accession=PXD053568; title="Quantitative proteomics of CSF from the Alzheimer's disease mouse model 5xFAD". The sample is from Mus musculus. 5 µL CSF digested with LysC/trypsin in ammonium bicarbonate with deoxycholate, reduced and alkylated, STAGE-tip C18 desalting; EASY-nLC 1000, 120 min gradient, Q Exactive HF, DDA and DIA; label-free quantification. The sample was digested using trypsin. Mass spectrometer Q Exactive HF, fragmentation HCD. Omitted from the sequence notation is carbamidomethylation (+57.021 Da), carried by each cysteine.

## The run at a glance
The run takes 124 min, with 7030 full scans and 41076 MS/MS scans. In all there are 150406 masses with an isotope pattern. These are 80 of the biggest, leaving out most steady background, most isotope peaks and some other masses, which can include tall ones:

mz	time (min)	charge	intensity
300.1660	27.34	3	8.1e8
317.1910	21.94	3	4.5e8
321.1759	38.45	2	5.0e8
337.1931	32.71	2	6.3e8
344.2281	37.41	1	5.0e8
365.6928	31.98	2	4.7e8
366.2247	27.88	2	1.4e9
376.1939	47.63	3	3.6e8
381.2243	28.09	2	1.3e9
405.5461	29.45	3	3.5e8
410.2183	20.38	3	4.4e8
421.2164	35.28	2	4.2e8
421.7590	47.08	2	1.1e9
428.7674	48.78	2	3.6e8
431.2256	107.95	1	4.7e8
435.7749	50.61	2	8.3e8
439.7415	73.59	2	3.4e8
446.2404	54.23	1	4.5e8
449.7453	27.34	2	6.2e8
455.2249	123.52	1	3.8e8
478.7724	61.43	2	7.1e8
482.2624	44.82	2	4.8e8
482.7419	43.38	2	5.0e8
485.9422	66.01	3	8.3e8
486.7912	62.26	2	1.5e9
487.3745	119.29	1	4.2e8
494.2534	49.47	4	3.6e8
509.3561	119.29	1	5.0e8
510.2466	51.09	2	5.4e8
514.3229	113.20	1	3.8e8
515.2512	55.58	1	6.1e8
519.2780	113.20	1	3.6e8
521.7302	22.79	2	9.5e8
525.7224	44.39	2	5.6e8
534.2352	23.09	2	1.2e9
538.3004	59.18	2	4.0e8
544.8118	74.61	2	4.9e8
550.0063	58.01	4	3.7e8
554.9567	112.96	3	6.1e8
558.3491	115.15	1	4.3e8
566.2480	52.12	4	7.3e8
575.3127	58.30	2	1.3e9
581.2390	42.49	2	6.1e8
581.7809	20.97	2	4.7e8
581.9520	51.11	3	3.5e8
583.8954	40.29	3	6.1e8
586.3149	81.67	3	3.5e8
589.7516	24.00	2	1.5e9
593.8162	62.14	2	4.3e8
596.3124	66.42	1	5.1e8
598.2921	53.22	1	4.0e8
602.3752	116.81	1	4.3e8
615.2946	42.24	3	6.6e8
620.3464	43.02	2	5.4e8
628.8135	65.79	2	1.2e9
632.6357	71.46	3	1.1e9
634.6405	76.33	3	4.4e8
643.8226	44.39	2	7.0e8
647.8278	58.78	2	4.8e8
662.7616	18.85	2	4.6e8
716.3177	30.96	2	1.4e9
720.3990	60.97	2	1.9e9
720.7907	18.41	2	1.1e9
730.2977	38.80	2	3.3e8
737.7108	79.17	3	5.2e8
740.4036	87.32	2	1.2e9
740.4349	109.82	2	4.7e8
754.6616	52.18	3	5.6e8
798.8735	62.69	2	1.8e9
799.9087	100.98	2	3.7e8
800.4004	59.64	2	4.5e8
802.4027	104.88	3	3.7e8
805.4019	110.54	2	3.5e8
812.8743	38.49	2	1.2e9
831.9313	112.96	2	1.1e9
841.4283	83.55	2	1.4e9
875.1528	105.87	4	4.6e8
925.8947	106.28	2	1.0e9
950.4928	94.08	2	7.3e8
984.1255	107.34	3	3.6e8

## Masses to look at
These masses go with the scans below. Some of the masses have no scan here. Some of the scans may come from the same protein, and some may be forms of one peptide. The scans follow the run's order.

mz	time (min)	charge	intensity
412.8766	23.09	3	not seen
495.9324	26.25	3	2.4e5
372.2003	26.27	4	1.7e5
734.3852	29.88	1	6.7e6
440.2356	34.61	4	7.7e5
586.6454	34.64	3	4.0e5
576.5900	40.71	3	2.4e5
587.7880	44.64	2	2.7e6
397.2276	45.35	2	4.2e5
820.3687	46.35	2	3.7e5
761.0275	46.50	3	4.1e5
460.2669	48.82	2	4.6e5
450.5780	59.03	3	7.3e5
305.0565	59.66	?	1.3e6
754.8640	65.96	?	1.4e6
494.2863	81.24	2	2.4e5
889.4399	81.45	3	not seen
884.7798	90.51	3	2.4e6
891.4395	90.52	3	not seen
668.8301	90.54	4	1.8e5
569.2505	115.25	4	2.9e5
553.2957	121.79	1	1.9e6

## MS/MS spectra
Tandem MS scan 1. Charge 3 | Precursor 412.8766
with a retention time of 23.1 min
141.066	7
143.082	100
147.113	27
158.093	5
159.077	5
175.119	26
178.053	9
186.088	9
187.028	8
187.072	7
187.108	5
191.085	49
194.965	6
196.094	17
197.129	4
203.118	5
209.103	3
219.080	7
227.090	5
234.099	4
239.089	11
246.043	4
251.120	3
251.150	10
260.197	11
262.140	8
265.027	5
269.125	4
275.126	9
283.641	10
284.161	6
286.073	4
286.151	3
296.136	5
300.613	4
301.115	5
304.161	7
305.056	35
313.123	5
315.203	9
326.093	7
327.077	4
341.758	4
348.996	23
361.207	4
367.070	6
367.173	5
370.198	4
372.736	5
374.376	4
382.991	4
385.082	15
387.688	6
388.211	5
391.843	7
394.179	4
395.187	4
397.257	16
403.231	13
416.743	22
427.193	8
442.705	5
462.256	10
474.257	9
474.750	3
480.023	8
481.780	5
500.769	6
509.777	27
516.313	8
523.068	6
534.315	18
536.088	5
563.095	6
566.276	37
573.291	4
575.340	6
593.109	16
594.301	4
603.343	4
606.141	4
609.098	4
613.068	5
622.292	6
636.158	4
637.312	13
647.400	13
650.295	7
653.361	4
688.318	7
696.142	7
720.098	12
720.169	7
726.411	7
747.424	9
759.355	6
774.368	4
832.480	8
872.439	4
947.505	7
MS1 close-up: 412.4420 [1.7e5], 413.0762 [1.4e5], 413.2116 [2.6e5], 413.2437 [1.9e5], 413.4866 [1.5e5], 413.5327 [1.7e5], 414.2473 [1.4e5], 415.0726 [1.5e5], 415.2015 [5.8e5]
Fragment matches: 147.113 (y1+); 260.197 (y2+); 397.257 (y3+); 534.315 (y4+); 647.400 (y5+); 832.480 (y7+); 416.743 (y7++); 947.505 (y8+); 474.257 (y8++); 509.777 (y9++); 219.080 (b2+); 500.769 (y9-H2O++); 191.085 (a2+); 301.115 (int. DGQ); 388.211 (int. LHH)
Call: SMADGQLHHIK
Reliability: 99%
Other possibilities: none

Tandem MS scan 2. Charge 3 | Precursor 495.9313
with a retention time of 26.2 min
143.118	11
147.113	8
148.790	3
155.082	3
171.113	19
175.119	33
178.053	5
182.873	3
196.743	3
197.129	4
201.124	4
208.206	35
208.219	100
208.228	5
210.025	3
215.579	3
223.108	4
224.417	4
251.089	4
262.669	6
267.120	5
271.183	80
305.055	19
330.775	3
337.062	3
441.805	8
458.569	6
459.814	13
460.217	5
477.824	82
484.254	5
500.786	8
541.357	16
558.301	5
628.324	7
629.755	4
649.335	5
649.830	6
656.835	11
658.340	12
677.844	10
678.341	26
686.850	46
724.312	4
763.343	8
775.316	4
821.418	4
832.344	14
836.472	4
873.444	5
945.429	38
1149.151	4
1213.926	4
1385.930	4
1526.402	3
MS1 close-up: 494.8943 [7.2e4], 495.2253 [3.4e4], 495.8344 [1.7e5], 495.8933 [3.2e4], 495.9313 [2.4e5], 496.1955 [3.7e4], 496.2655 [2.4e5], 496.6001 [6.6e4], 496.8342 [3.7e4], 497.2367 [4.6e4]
Fragment matches: 175.119 (y1+); 541.357 (y4+); 271.183 (y4++); 500.786 (y8++); 558.301 (y9++); 658.340 (y11++); 686.850 (y12++); 171.113 (b2+); 945.429 (b9+); 262.669 (y4-NH3++); 649.335 (y11-H2O++); 649.830 (y11-NH3++); 677.844 (y12-H2O++); 678.341 (y12-NH3++); 143.118 (a2+); 460.217 (int. DTSR)
Call: LGAEDTSRDPIRR
Reliability: 99%
Other possibilities: none

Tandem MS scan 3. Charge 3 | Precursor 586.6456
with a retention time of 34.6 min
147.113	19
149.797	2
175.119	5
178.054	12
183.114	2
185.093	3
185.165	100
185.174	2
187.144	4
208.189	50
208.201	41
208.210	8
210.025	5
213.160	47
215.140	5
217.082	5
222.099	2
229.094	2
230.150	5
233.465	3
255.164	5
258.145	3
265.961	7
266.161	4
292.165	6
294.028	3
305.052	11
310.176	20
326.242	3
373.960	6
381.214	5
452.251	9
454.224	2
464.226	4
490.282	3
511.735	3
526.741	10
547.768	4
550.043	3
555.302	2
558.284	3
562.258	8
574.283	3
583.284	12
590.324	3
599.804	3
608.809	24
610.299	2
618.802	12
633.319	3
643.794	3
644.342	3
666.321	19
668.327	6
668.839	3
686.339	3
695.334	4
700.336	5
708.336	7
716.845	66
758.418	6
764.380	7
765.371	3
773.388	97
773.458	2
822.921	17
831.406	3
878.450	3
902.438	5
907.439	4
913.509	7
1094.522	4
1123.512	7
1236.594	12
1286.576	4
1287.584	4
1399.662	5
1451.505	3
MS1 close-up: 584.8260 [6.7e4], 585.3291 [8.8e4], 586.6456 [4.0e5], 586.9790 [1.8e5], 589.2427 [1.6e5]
Fragment matches: 147.113 (y1+); 310.176 (y2+); 381.214 (y3+); 452.251 (y4+); 668.327 (y6+); 902.438 (y8+); 558.284 (y10++); 608.809 (y11++); 666.321 (y12++); 716.845 (y13++); 773.388 (y14++); 822.921 (y15++); 213.160 (b2+); 326.242 (b3+); 292.165 (y2-H2O+); 599.804 (y11-H2O++); 708.336 (y13-NH3++); 764.380 (y14-H2O++); 185.165 (a2+); 187.144 (int. IT-CO); 215.140 (int. IT); 217.082 (int. TD)
Call: IVITDTGRPHSEAAYK
Reliability: 99%
Other possibilities: none

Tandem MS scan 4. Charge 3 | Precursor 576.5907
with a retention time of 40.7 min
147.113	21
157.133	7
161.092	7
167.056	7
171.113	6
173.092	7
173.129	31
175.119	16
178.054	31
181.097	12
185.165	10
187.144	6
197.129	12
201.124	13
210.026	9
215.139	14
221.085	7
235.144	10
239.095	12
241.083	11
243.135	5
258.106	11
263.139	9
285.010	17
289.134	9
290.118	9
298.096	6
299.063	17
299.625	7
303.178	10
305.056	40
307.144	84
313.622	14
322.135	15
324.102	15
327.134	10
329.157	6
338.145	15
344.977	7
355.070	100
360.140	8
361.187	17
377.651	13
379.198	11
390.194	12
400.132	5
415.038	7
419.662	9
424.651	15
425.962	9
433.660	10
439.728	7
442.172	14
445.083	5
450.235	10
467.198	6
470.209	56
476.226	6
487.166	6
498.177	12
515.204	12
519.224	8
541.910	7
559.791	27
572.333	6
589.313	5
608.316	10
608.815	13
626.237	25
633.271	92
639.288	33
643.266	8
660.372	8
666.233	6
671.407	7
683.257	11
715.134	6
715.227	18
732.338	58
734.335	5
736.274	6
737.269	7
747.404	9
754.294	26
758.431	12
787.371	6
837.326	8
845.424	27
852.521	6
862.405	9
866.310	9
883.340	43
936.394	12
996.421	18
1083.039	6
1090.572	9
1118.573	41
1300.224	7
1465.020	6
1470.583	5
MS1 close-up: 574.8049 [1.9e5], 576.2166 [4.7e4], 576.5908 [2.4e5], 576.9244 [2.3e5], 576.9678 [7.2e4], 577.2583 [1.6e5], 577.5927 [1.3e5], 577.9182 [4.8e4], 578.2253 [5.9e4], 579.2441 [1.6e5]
Fragment matches: 147.113 (y1+); 307.144 (y2+); 470.209 (y3+); 633.271 (y4+); 732.338 (y5+); 845.424 (y6+); 338.145 (b3+); 498.177 (b4+); 626.237 (b5+); 313.622 (b5++); 754.294 (b6+); 377.651 (b6++); 883.340 (b7+); 442.172 (b7++); 996.421 (b8+); 289.134 (y2-H2O+); 290.118 (y2-NH3+); 737.269 (b6-NH3+); 866.310 (b7-NH3+); 433.660 (b7-NH3++); 173.092 (a2+); 487.166 (int. YYC)
Call: AEHCQQELVYYCK
Reliability: 99%
Other possibilities: none

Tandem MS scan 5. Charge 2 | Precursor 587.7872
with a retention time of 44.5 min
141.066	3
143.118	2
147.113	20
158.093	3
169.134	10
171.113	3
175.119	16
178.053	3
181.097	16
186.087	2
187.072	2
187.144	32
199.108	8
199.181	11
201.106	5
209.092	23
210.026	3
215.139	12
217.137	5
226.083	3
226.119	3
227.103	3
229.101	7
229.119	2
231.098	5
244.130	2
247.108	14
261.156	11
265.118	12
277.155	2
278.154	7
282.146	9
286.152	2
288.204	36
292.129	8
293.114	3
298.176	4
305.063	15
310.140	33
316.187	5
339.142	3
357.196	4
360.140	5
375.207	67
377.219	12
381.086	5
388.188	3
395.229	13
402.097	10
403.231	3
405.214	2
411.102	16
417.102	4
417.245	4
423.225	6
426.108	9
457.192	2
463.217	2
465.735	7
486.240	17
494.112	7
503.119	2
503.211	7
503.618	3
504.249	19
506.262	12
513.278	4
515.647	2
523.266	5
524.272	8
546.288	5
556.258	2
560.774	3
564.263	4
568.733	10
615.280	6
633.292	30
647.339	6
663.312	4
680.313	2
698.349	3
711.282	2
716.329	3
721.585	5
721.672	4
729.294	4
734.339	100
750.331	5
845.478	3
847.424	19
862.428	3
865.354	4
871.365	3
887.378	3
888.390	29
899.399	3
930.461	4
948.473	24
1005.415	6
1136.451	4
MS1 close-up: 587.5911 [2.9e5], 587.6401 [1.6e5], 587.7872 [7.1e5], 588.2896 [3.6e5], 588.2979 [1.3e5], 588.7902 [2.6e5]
Fragment matches: 147.113 (y1+); 278.154 (y2+); 375.207 (y3+); 504.249 (y4+); 633.292 (y5+); 734.339 (y6+); 847.424 (y7+); 948.473 (y8+); 523.266 (y9++); 227.103 (b2+); 357.196 (y3-H2O+); 486.240 (y4-H2O+); 615.280 (y5-H2O+); 716.329 (y6-H2O+); 930.461 (y8-H2O+); 465.735 (y8-H2O++); 209.092 (b2-H2O+); 310.140 (b3-H2O+); 423.225 (b4-H2O+); 524.272 (b5-H2O+); 199.108 (a2+); 187.144 (int. TL-CO); 201.106 (int. PM-CO); 215.139 (int. TL); 229.101 (int. PM); 231.098 (int. TE); 298.176 (int. TLT-H2O); 316.187 (int. TLT); 360.140 (int. TEE); 457.192 (int. TEEP)
Call: EPTLTEEPMK
Reliability: 99%
Other possibilities: none

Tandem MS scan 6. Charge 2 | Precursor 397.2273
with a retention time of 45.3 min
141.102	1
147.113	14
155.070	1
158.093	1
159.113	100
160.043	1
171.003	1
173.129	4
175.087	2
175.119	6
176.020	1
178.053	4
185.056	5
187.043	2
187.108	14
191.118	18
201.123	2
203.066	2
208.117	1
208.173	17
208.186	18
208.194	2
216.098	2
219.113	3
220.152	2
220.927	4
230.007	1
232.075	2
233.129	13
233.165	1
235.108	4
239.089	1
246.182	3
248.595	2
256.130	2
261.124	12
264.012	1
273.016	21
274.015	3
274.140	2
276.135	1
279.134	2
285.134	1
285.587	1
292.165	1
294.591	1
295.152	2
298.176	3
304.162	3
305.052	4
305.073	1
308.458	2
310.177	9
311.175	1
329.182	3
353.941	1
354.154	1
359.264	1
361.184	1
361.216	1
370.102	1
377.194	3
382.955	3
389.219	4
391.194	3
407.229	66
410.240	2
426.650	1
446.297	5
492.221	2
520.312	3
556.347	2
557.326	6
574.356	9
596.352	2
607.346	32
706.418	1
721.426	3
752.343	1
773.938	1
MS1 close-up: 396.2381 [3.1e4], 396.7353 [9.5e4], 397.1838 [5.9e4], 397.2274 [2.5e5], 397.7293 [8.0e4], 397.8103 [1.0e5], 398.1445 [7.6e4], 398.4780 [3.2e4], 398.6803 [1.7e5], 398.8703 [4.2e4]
Fragment matches: 147.113 (y1+); 310.177 (y2+); 407.229 (y3+); 520.312 (y4+); 607.346 (y5+); 706.418 (y6+); 187.108 (b2+); 274.140 (b3+); 292.165 (y2-H2O+); 389.219 (y3-H2O+); 256.130 (b3-H2O+); 159.113 (a2+); 173.129 (int. SL-CO); 201.123 (int. SL); 233.129 (int. PY-CO); 261.124 (int. PY); 298.176 (int. SLP)
Call: SVSLPYK
Reliability: 99%
Other possibilities: none

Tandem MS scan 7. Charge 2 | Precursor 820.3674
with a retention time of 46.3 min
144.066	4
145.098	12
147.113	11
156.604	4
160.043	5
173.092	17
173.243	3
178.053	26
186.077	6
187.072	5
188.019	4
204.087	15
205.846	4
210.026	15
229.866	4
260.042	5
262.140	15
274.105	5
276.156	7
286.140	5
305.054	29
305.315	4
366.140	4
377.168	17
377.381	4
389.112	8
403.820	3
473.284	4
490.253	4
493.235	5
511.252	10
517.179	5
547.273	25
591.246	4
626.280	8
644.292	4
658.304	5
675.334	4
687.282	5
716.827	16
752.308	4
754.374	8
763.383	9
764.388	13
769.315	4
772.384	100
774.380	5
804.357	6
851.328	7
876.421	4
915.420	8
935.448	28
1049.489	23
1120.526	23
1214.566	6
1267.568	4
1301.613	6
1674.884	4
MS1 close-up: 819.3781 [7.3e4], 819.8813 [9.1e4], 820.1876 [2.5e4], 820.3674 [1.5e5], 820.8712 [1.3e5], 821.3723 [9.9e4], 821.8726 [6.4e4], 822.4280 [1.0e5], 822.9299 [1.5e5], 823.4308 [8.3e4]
Fragment matches: 147.113 (y1+); 262.140 (y2+); 377.168 (y3+); 490.253 (y4+); 547.273 (y5+); 675.334 (y6+); 772.384 (y7+); 935.448 (y8+); 1049.489 (y9+); 1120.526 (y10+); 1267.568 (y11+); 286.140 (b3+); 591.246 (b6+); 658.304 (y6-NH3+); 754.374 (y7-H2O+); 687.282 (b7-H2O+); 804.357 (b8-CH4SO+); 851.328 (b8-NH3+); 511.252 (int. PQGLD); 626.280 (int. PQGLDD)
Call: LGDSM[Oxidation]ANYPQGLDDK
Reliability: 99%
Other possibilities: none

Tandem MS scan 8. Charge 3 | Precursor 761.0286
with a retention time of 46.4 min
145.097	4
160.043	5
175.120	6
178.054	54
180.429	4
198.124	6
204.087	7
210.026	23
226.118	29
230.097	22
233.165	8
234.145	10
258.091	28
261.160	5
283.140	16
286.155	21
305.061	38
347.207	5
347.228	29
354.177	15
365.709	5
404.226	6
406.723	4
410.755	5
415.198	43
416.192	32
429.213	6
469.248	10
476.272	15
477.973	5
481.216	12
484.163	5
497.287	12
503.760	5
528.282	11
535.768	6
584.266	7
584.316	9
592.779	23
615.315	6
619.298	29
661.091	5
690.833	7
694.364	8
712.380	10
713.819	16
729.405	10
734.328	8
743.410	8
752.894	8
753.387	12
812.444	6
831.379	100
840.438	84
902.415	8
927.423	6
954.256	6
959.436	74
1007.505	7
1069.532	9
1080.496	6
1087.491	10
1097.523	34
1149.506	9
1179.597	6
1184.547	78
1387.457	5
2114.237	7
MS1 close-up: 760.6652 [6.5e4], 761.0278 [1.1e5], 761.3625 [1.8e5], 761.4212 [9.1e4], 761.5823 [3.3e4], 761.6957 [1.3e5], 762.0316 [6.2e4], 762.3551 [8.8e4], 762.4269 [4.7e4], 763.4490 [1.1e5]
Fragment matches: 175.120 (y1+); 619.298 (y5+); 734.328 (y6+); 831.379 (y7+); 416.192 (y7++); 902.415 (y8+); 959.436 (y9+); 1087.491 (y10+); 1184.547 (y11+); 592.779 (y11++); 261.160 (b2+); 497.287 (b4+); 584.316 (b5+); 712.380 (b6+); 840.438 (b7+); 469.248 (b8++); 1097.523 (b9+); 584.266 (y11-NH3++); 694.364 (b6-H2O+); 1080.496 (b9-NH3+); 233.165 (a2+); 812.444 (a7+); 1069.532 (a9+); 198.124 (int. QP-CO); 226.118 (int. QP); 230.097 (int. PC-CO); 258.091 (int. PC); 283.140 (int. PQG); 354.177 (int. QQP); 481.216 (int. HSQQ)
Call: FLVHSQQPCPQGAPDCQGVR
Reliability: 99%
Other possibilities: none

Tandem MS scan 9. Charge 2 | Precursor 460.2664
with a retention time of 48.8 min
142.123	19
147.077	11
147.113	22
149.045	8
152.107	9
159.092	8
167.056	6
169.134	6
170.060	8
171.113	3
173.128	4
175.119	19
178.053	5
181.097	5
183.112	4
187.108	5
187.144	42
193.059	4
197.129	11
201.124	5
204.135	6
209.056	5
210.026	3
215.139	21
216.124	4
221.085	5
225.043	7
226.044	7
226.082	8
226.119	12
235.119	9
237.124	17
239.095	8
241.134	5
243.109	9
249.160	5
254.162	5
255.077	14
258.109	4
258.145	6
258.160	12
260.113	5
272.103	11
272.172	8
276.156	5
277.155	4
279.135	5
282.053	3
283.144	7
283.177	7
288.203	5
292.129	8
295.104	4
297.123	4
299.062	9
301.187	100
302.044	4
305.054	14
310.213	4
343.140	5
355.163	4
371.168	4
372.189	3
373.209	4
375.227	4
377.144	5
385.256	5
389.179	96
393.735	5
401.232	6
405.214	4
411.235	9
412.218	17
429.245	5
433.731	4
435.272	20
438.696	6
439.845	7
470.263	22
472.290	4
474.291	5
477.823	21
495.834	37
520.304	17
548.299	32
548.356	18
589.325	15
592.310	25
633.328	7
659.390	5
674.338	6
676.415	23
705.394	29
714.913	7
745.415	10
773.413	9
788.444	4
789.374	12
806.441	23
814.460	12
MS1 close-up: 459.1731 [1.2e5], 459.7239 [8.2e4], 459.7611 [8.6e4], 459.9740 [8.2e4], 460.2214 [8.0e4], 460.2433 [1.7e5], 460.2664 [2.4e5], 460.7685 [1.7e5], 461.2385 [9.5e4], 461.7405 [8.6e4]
Fragment matches: 147.113 (y1+); 204.135 (y2+); 301.187 (y3+); 429.245 (y4+); 592.310 (y5+); 705.394 (y6+); 806.441 (y7+); 215.139 (b2+); 773.413 (b7+); 187.108 (y2-NH3+); 283.177 (y3-H2O+); 411.235 (y4-H2O+); 412.218 (y4-NH3+); 197.129 (b2-H2O+); 310.213 (b3-H2O+); 187.144 (a2+); 405.214 (int. LYQ)
Call: LTLYQPGK
Reliability: 99%
Other possibilities: none

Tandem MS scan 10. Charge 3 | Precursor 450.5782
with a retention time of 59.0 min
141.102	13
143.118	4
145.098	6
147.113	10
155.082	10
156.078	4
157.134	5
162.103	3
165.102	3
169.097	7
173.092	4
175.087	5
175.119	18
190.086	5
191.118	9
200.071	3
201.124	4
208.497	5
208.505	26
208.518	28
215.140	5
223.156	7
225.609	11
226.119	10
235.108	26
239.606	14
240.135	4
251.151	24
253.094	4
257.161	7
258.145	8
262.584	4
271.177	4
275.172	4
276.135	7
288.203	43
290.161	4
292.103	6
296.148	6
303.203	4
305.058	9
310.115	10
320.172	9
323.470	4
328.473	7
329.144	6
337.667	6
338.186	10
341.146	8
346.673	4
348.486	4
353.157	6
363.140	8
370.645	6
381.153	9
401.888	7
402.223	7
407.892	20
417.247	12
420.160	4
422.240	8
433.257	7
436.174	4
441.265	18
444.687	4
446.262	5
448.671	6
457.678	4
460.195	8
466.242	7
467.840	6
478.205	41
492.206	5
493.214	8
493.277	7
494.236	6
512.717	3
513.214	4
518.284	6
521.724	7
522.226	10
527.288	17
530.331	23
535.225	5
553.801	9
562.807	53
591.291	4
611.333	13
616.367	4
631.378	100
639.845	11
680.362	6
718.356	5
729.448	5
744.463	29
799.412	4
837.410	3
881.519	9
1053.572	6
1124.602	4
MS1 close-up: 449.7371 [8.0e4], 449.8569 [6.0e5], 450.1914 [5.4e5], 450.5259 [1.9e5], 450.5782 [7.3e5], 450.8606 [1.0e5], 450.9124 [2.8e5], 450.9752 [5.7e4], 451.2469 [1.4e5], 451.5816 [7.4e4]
Fragment matches: 175.119 (y1+); 288.203 (y2+); 417.247 (y3+); 530.331 (y4+); 631.378 (y5+); 744.463 (y6+); 881.519 (y7+); 441.265 (y7++); 1053.572 (y9+); 527.288 (y9++); 1124.602 (y10+); 562.807 (y10++); 611.333 (y11++); 407.892 (y11+++); 639.845 (y12++); 226.119 (b3+); 271.177 (y2-NH3+); 518.284 (y9-H2O++); 553.801 (y10-H2O++); 310.115 (int. GDH); 341.146 (int. PAGD); 381.153 (int. AGDH); 478.205 (int. PAGDH); 591.291 (int. PAGDHI)
Call: AGPAGDHITLELR
Reliability: 99%
Other possibilities: none

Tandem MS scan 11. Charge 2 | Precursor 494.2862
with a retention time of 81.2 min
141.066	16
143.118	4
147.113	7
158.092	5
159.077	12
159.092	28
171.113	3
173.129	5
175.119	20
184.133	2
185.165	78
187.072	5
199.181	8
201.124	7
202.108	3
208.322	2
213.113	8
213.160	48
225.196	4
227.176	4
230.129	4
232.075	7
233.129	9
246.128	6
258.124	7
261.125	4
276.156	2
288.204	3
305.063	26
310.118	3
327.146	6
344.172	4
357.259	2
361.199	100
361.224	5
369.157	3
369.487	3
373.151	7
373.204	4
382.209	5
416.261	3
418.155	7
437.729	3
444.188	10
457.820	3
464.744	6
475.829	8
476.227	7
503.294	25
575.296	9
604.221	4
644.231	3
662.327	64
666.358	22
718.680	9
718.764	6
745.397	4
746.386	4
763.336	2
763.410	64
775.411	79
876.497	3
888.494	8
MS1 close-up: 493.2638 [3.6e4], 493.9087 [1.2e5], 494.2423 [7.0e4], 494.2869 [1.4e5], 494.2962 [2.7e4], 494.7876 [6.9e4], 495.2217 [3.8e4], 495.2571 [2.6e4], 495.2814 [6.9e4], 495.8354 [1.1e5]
Fragment matches: 175.119 (y1+); 361.199 (y2+); 476.227 (y3+); 575.296 (y4+); 662.327 (y5+); 775.411 (y6+); 888.494 (y7+); 213.160 (b2+); 158.092 (y1-NH3+); 344.172 (y2-NH3+); 185.165 (a2+); 173.129 (int. IS-CO); 199.181 (int. LI-CO); 201.124 (int. IS); 227.176 (int. LI); 159.092 (Imm-W)
Call: VLISVDWR
Reliability: 99%
Other possibilities: none

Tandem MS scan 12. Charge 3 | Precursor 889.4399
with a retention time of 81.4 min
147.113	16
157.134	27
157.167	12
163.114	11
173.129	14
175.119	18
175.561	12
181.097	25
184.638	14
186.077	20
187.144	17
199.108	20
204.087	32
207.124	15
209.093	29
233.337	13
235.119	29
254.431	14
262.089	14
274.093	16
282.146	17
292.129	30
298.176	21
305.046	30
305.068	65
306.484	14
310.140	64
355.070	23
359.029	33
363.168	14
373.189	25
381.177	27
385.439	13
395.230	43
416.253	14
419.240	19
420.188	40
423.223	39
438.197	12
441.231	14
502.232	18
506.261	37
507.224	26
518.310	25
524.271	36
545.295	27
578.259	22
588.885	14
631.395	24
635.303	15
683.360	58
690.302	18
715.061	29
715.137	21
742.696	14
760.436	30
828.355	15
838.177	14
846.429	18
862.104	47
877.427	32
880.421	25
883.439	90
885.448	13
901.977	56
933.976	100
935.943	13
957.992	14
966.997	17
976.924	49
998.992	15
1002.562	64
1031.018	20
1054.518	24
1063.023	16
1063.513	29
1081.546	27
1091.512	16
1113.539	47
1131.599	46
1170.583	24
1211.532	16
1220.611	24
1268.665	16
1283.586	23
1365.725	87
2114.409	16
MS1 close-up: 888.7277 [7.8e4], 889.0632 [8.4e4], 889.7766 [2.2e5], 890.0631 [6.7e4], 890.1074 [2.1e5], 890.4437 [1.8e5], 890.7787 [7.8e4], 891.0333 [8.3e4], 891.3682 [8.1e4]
Fragment matches: 175.119 (y1+); 419.240 (y3+); 518.310 (y4+); 631.395 (y5+); 760.436 (y6+); 1002.562 (y8+); 1131.599 (y9+); 1268.665 (y10+); 1365.725 (y11+); 683.360 (y11++); 885.448 (y14++); 933.976 (y15++); 1063.023 (y17++); 1113.539 (y18++); 1220.611 (y20++); 846.429 (y21+++); 441.231 (b4+); 901.977 (y15-CH4SO++); 1031.018 (y17-CH4SO++); 1054.518 (y17-NH3++); 1081.546 (y18-CH4SO++); 209.093 (b2-H2O+); 310.140 (b3-H2O+); 423.223 (b4-H2O+); 524.271 (b5-H2O+); 578.259 (b10-NH3++); 1283.586 (b11-H2O+); 880.421 (b15-H2O++); 199.108 (a2+); 883.439 (precursor-H2O+++); 207.124 (int. PH-CO); 235.119 (int. PH); 373.189 (int. PM[Oxidation]K); 502.232 (int. EPM[Oxidation]K)
Call: EPTLTEEPM[Oxidation]KEPHEIEEIVFPR
Reliability: 99%
Other possibilities: none

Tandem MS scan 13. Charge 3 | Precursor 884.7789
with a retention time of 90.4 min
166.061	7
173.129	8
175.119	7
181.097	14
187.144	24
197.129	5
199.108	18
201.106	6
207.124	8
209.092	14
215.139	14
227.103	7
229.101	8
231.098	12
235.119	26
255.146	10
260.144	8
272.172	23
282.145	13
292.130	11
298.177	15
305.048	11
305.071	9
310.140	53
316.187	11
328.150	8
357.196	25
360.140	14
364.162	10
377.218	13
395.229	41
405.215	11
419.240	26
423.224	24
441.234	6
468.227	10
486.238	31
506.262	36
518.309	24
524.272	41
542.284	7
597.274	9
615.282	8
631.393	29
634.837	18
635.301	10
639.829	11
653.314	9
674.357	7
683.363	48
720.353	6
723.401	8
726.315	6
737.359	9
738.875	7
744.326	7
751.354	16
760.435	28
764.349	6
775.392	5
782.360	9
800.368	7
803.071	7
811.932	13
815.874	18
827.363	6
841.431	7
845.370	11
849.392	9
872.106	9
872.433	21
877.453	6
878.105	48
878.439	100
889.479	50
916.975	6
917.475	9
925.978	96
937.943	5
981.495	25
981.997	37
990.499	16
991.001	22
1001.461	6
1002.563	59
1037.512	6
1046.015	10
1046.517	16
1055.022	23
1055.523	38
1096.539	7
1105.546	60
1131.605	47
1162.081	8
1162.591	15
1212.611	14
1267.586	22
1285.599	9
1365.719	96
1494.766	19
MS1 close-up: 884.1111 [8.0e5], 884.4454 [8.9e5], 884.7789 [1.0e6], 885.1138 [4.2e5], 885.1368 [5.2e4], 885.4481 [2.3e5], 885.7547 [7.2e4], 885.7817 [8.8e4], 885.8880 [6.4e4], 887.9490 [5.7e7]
Fragment matches: 175.119 (y1+); 272.172 (y2+); 419.240 (y3+); 518.309 (y4+); 631.393 (y5+); 760.435 (y6+); 889.479 (y7+); 1002.563 (y8+); 1131.605 (y9+); 634.837 (y10++); 1365.719 (y11+); 683.363 (y11++); 1494.766 (y12+); 811.932 (y13++); 877.453 (y14++); 925.978 (y15++); 990.499 (y16++); 1055.022 (y17++); 1105.546 (y18++); 1162.081 (y19++); 1212.611 (y20++); 227.103 (b2+); 328.150 (b3+); 441.234 (b4+); 542.284 (b5+); 800.368 (b7+); 1285.599 (b11+); 255.146 (y2-NH3+); 674.357 (y11-H2O++); 738.875 (y12-H2O++); 916.975 (y15-H2O++); 981.495 (y16-H2O++); 1046.015 (y17-H2O++); 1046.517 (y17-NH3++); 1096.539 (y18-H2O++); 209.092 (b2-H2O+); 310.140 (b3-H2O+); 423.224 (b4-H2O+); 524.272 (b5-H2O+); 653.314 (b6-H2O+); 782.360 (b7-H2O+); 1267.586 (b11-H2O+); 751.354 (b13-H2O++); 815.874 (b14-H2O++); 1001.461 (b17-H2O++); 199.108 (a2+); 878.105 (precursor-H2O+++); 878.439 (precursor-NH3+++); 187.144 (int. TL-CO); 197.129 (int. TL-H2O); 201.106 (int. PM-CO); 207.124 (int. PH-CO); 215.139 (int. TL); 229.101 (int. PM); 231.098 (int. TE); 235.119 (int. PH); 260.144 (int. MK); 298.177 (int. TLT-H2O); 316.187 (int. TLT); 357.196 (int. PMK); 360.140 (int. TEE); 364.162 (int. EPH); 486.238 (int. EPMK); 720.353 (int. PMKEPH); 917.475 (y15-H2O++ isotope); 981.997 (y16-H2O++ isotope); 991.001 (y16++ isotope); 1055.523 (y17++ isotope); 1162.591 (y19++ isotope)
Call: EPTLTEEPMKEPHEIEEIVFPR as its M+2 isotope
Reliability: 99%
Other possibilities: none

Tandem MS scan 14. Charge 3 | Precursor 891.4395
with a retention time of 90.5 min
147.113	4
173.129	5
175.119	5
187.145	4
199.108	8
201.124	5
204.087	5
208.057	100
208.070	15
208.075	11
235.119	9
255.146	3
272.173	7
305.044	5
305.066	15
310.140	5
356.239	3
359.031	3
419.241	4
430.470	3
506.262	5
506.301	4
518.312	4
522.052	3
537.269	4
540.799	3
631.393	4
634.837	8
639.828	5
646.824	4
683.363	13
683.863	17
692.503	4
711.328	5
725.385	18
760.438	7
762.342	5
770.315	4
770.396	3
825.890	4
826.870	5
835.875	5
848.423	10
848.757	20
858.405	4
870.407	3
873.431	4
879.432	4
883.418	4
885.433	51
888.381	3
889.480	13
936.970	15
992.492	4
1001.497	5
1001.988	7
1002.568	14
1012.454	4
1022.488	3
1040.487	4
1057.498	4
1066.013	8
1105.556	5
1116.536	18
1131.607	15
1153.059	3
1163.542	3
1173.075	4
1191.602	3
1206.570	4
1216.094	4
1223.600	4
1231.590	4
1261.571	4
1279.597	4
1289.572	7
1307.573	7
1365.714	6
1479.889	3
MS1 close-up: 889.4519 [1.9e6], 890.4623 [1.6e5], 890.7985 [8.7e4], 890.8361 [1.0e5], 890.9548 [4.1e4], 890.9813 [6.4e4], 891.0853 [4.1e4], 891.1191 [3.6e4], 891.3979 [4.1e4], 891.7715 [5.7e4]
Compared with scan 12, the neutral mass is about 6.00 Da heavier. The peaks in common include scan 12's y3+, y4+, y5+, y6+, y8+, y9+, y11+ and y11++. Shifted by that mass, divided by the ion's charge: scan 12's y15++ to 936.970, y17++ to 1066.013, y18++ to 1116.536, y20++ to 1223.600, y21+++ to 848.423.
Fragment matches: 175.119 (y1+); 272.173 (y2+); 419.241 (y3+); 518.312 (y4+); 631.393 (y5+); 760.438 (y6+); 889.480 (y7+); 1002.568 (y8+); 1131.607 (y9+); 634.837 (y10++); 1365.714 (y11+); 683.363 (y11++); 936.970 (y15++); 1001.497 (y16++); 1066.013 (y17++); 1116.536 (y18++); 1173.075 (y19++); 1223.600 (y20++); 848.423 (y21+++); 1307.573 (b11+); 835.875 (b14++); 255.146 (y2-NH3+); 879.432 (y14-H2O++); 992.492 (y16-H2O++); 1057.498 (y17-NH3++); 310.140 (b3-H2O+); 1289.572 (b11-H2O+); 762.342 (b13-H2O++); 826.870 (b14-H2O++); 883.418 (b15-H2O++); 1012.454 (b17-H2O++); 199.108 (a2+); 885.433 (precursor-H2O+++); 235.119 (int. PH); 683.863 (y11++ isotope); 848.757 (y21+++ isotope)
Call: EPTLTEEPMKEPHEIEEIVFPR and a sodium ion in place of a proton (+21.982 Da), position not fixed by the fragments
Reliability: 90%
Other possibilities: none

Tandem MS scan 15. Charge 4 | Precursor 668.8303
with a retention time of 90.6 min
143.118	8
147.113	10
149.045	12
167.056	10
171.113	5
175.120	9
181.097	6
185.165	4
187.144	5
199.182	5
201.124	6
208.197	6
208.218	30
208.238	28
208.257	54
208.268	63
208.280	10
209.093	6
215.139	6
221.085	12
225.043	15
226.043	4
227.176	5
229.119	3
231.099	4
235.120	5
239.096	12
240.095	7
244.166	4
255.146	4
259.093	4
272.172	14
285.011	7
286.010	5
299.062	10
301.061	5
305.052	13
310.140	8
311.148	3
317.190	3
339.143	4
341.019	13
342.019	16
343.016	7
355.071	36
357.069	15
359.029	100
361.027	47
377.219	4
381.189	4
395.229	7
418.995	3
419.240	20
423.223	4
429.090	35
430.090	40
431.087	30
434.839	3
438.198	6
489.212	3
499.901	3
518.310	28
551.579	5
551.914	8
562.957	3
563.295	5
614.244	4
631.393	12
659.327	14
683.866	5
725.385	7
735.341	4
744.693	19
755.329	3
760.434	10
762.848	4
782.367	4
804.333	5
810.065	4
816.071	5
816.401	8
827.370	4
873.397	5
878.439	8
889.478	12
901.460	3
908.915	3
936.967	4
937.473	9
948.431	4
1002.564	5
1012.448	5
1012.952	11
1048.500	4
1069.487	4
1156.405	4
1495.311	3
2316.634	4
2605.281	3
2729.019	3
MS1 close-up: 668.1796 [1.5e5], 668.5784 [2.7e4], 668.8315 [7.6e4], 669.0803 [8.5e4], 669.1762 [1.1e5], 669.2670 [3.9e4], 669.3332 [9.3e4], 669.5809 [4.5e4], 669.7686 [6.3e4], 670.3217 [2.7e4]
The same neutral mass as scan 14, in a different charge state and at about the same time. Recurring here: scan 14's y2+, y3+, y4+, y5+, y6+, y7+, y8+ and y15++.
Fragment matches: 175.120 (y1+); 272.172 (y2+); 419.240 (y3+); 518.310 (y4+); 631.393 (y5+); 760.434 (y6+); 889.478 (y7+); 1002.564 (y8+); 936.967 (y15++); 744.693 (y18+++); 816.071 (y20+++); 255.146 (y2-NH3+); 209.093 (b2-H2O+); 310.140 (b3-H2O+); 423.223 (b4-H2O+); 1012.448 (b17-H2O++); 1012.952 (b17-NH3++); 1069.487 (b18-NH3++); 816.401 (y20+++ isotope); 937.473 (y15++ isotope)
Call: EPTLTEEPMKEPHEIEEIVFPR plus a sodium ion in place of a proton (+21.982 Da), site not determined
Reliability: 90%
Other possibilities: none

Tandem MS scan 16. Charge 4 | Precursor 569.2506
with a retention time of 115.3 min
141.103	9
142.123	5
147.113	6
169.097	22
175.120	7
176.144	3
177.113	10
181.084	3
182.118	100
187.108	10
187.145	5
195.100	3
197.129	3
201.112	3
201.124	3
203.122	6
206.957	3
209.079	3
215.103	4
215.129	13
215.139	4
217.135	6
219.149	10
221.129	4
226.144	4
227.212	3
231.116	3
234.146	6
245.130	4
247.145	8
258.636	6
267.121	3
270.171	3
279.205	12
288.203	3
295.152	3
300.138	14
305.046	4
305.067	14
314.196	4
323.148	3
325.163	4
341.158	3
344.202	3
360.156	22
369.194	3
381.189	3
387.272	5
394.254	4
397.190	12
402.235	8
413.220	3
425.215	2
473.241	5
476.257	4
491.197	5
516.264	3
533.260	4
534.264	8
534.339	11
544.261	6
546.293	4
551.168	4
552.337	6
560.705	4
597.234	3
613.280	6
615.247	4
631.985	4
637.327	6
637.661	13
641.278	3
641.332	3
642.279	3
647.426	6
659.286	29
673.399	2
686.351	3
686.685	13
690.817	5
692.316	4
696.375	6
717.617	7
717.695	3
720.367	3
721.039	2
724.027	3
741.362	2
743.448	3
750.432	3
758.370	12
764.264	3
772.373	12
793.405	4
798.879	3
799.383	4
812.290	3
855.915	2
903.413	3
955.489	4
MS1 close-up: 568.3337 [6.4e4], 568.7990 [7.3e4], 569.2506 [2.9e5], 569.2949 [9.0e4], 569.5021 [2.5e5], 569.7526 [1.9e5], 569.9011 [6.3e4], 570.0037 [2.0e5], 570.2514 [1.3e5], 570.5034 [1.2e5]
Fragment matches: no assignments
Call: no peptide assigned

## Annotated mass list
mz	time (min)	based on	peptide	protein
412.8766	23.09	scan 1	SMADGQLHHIK	Cntnap4
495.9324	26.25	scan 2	LGAEDTSRDPIRR	Mmrn2
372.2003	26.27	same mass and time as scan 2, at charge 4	LGAEDTSRDPIRR	Mmrn2
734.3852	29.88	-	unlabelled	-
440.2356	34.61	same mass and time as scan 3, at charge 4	IVITDTGRPHSEAAYK	Cntnap4
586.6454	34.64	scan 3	IVITDTGRPHSEAAYK	Cntnap4
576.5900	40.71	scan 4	AEHCQQELVYYCK	Cntnap4
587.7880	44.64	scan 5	EPTLTEEPMK	Cdh2
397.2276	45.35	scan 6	SVSLPYK	Cntnap4
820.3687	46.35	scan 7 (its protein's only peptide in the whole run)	LGDSM[Oxidation]ANYPQGLDDK	Nrn1 (rests on one peptide)
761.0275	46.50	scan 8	FLVHSQQPCPQGAPDCQGVR	Mmrn2
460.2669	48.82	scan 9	LTLYQPGK	Cntnap4
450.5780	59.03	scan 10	AGPAGDHITLELR	Cntnap4
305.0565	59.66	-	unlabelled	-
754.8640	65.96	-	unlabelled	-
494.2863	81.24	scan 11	VLISVDWR	Mmrn2
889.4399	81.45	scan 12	EPTLTEEPM[Oxidation]KEPHEIEEIVFPR	Cdh2
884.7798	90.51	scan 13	EPTLTEEPMKEPHEIEEIVFPR as its M+2 isotope	Cdh2
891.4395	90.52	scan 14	EPTLTEEPMKEPHEIEEIVFPR, carrying a sodium ion in place of a proton (+21.982 Da) at an undetermined site	Cdh2
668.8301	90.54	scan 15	EPTLTEEPMKEPHEIEEIVFPR and a sodium ion in place of a proton (+21.982 Da), position not fixed by the fragments	Cdh2
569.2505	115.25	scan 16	unlabelled	-
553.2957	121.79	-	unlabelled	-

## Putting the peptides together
- Scans 1, 3, 4, 6, 9 and 10: 6 peptides of Contactin-associated protein-like 4 (Cntnap4, Q99P47). These scans cover residues 227-239, 323-329, 432-439, 675-687, 766-781 and 1099-1109 of its 1310 residues.
- Scans 2, 8 and 11: 3 peptides of Multimerin-2 (Mmrn2, A6H6E2). These scans cover residues 43-55, 77-96 and 113-120 of its 943 residues.
- Scans 5, 12, 13, 14 and 15: 2 peptides of Cadherin-2 (Cdh2, P15116). These scans cover residues 124-145 of its 906 residues.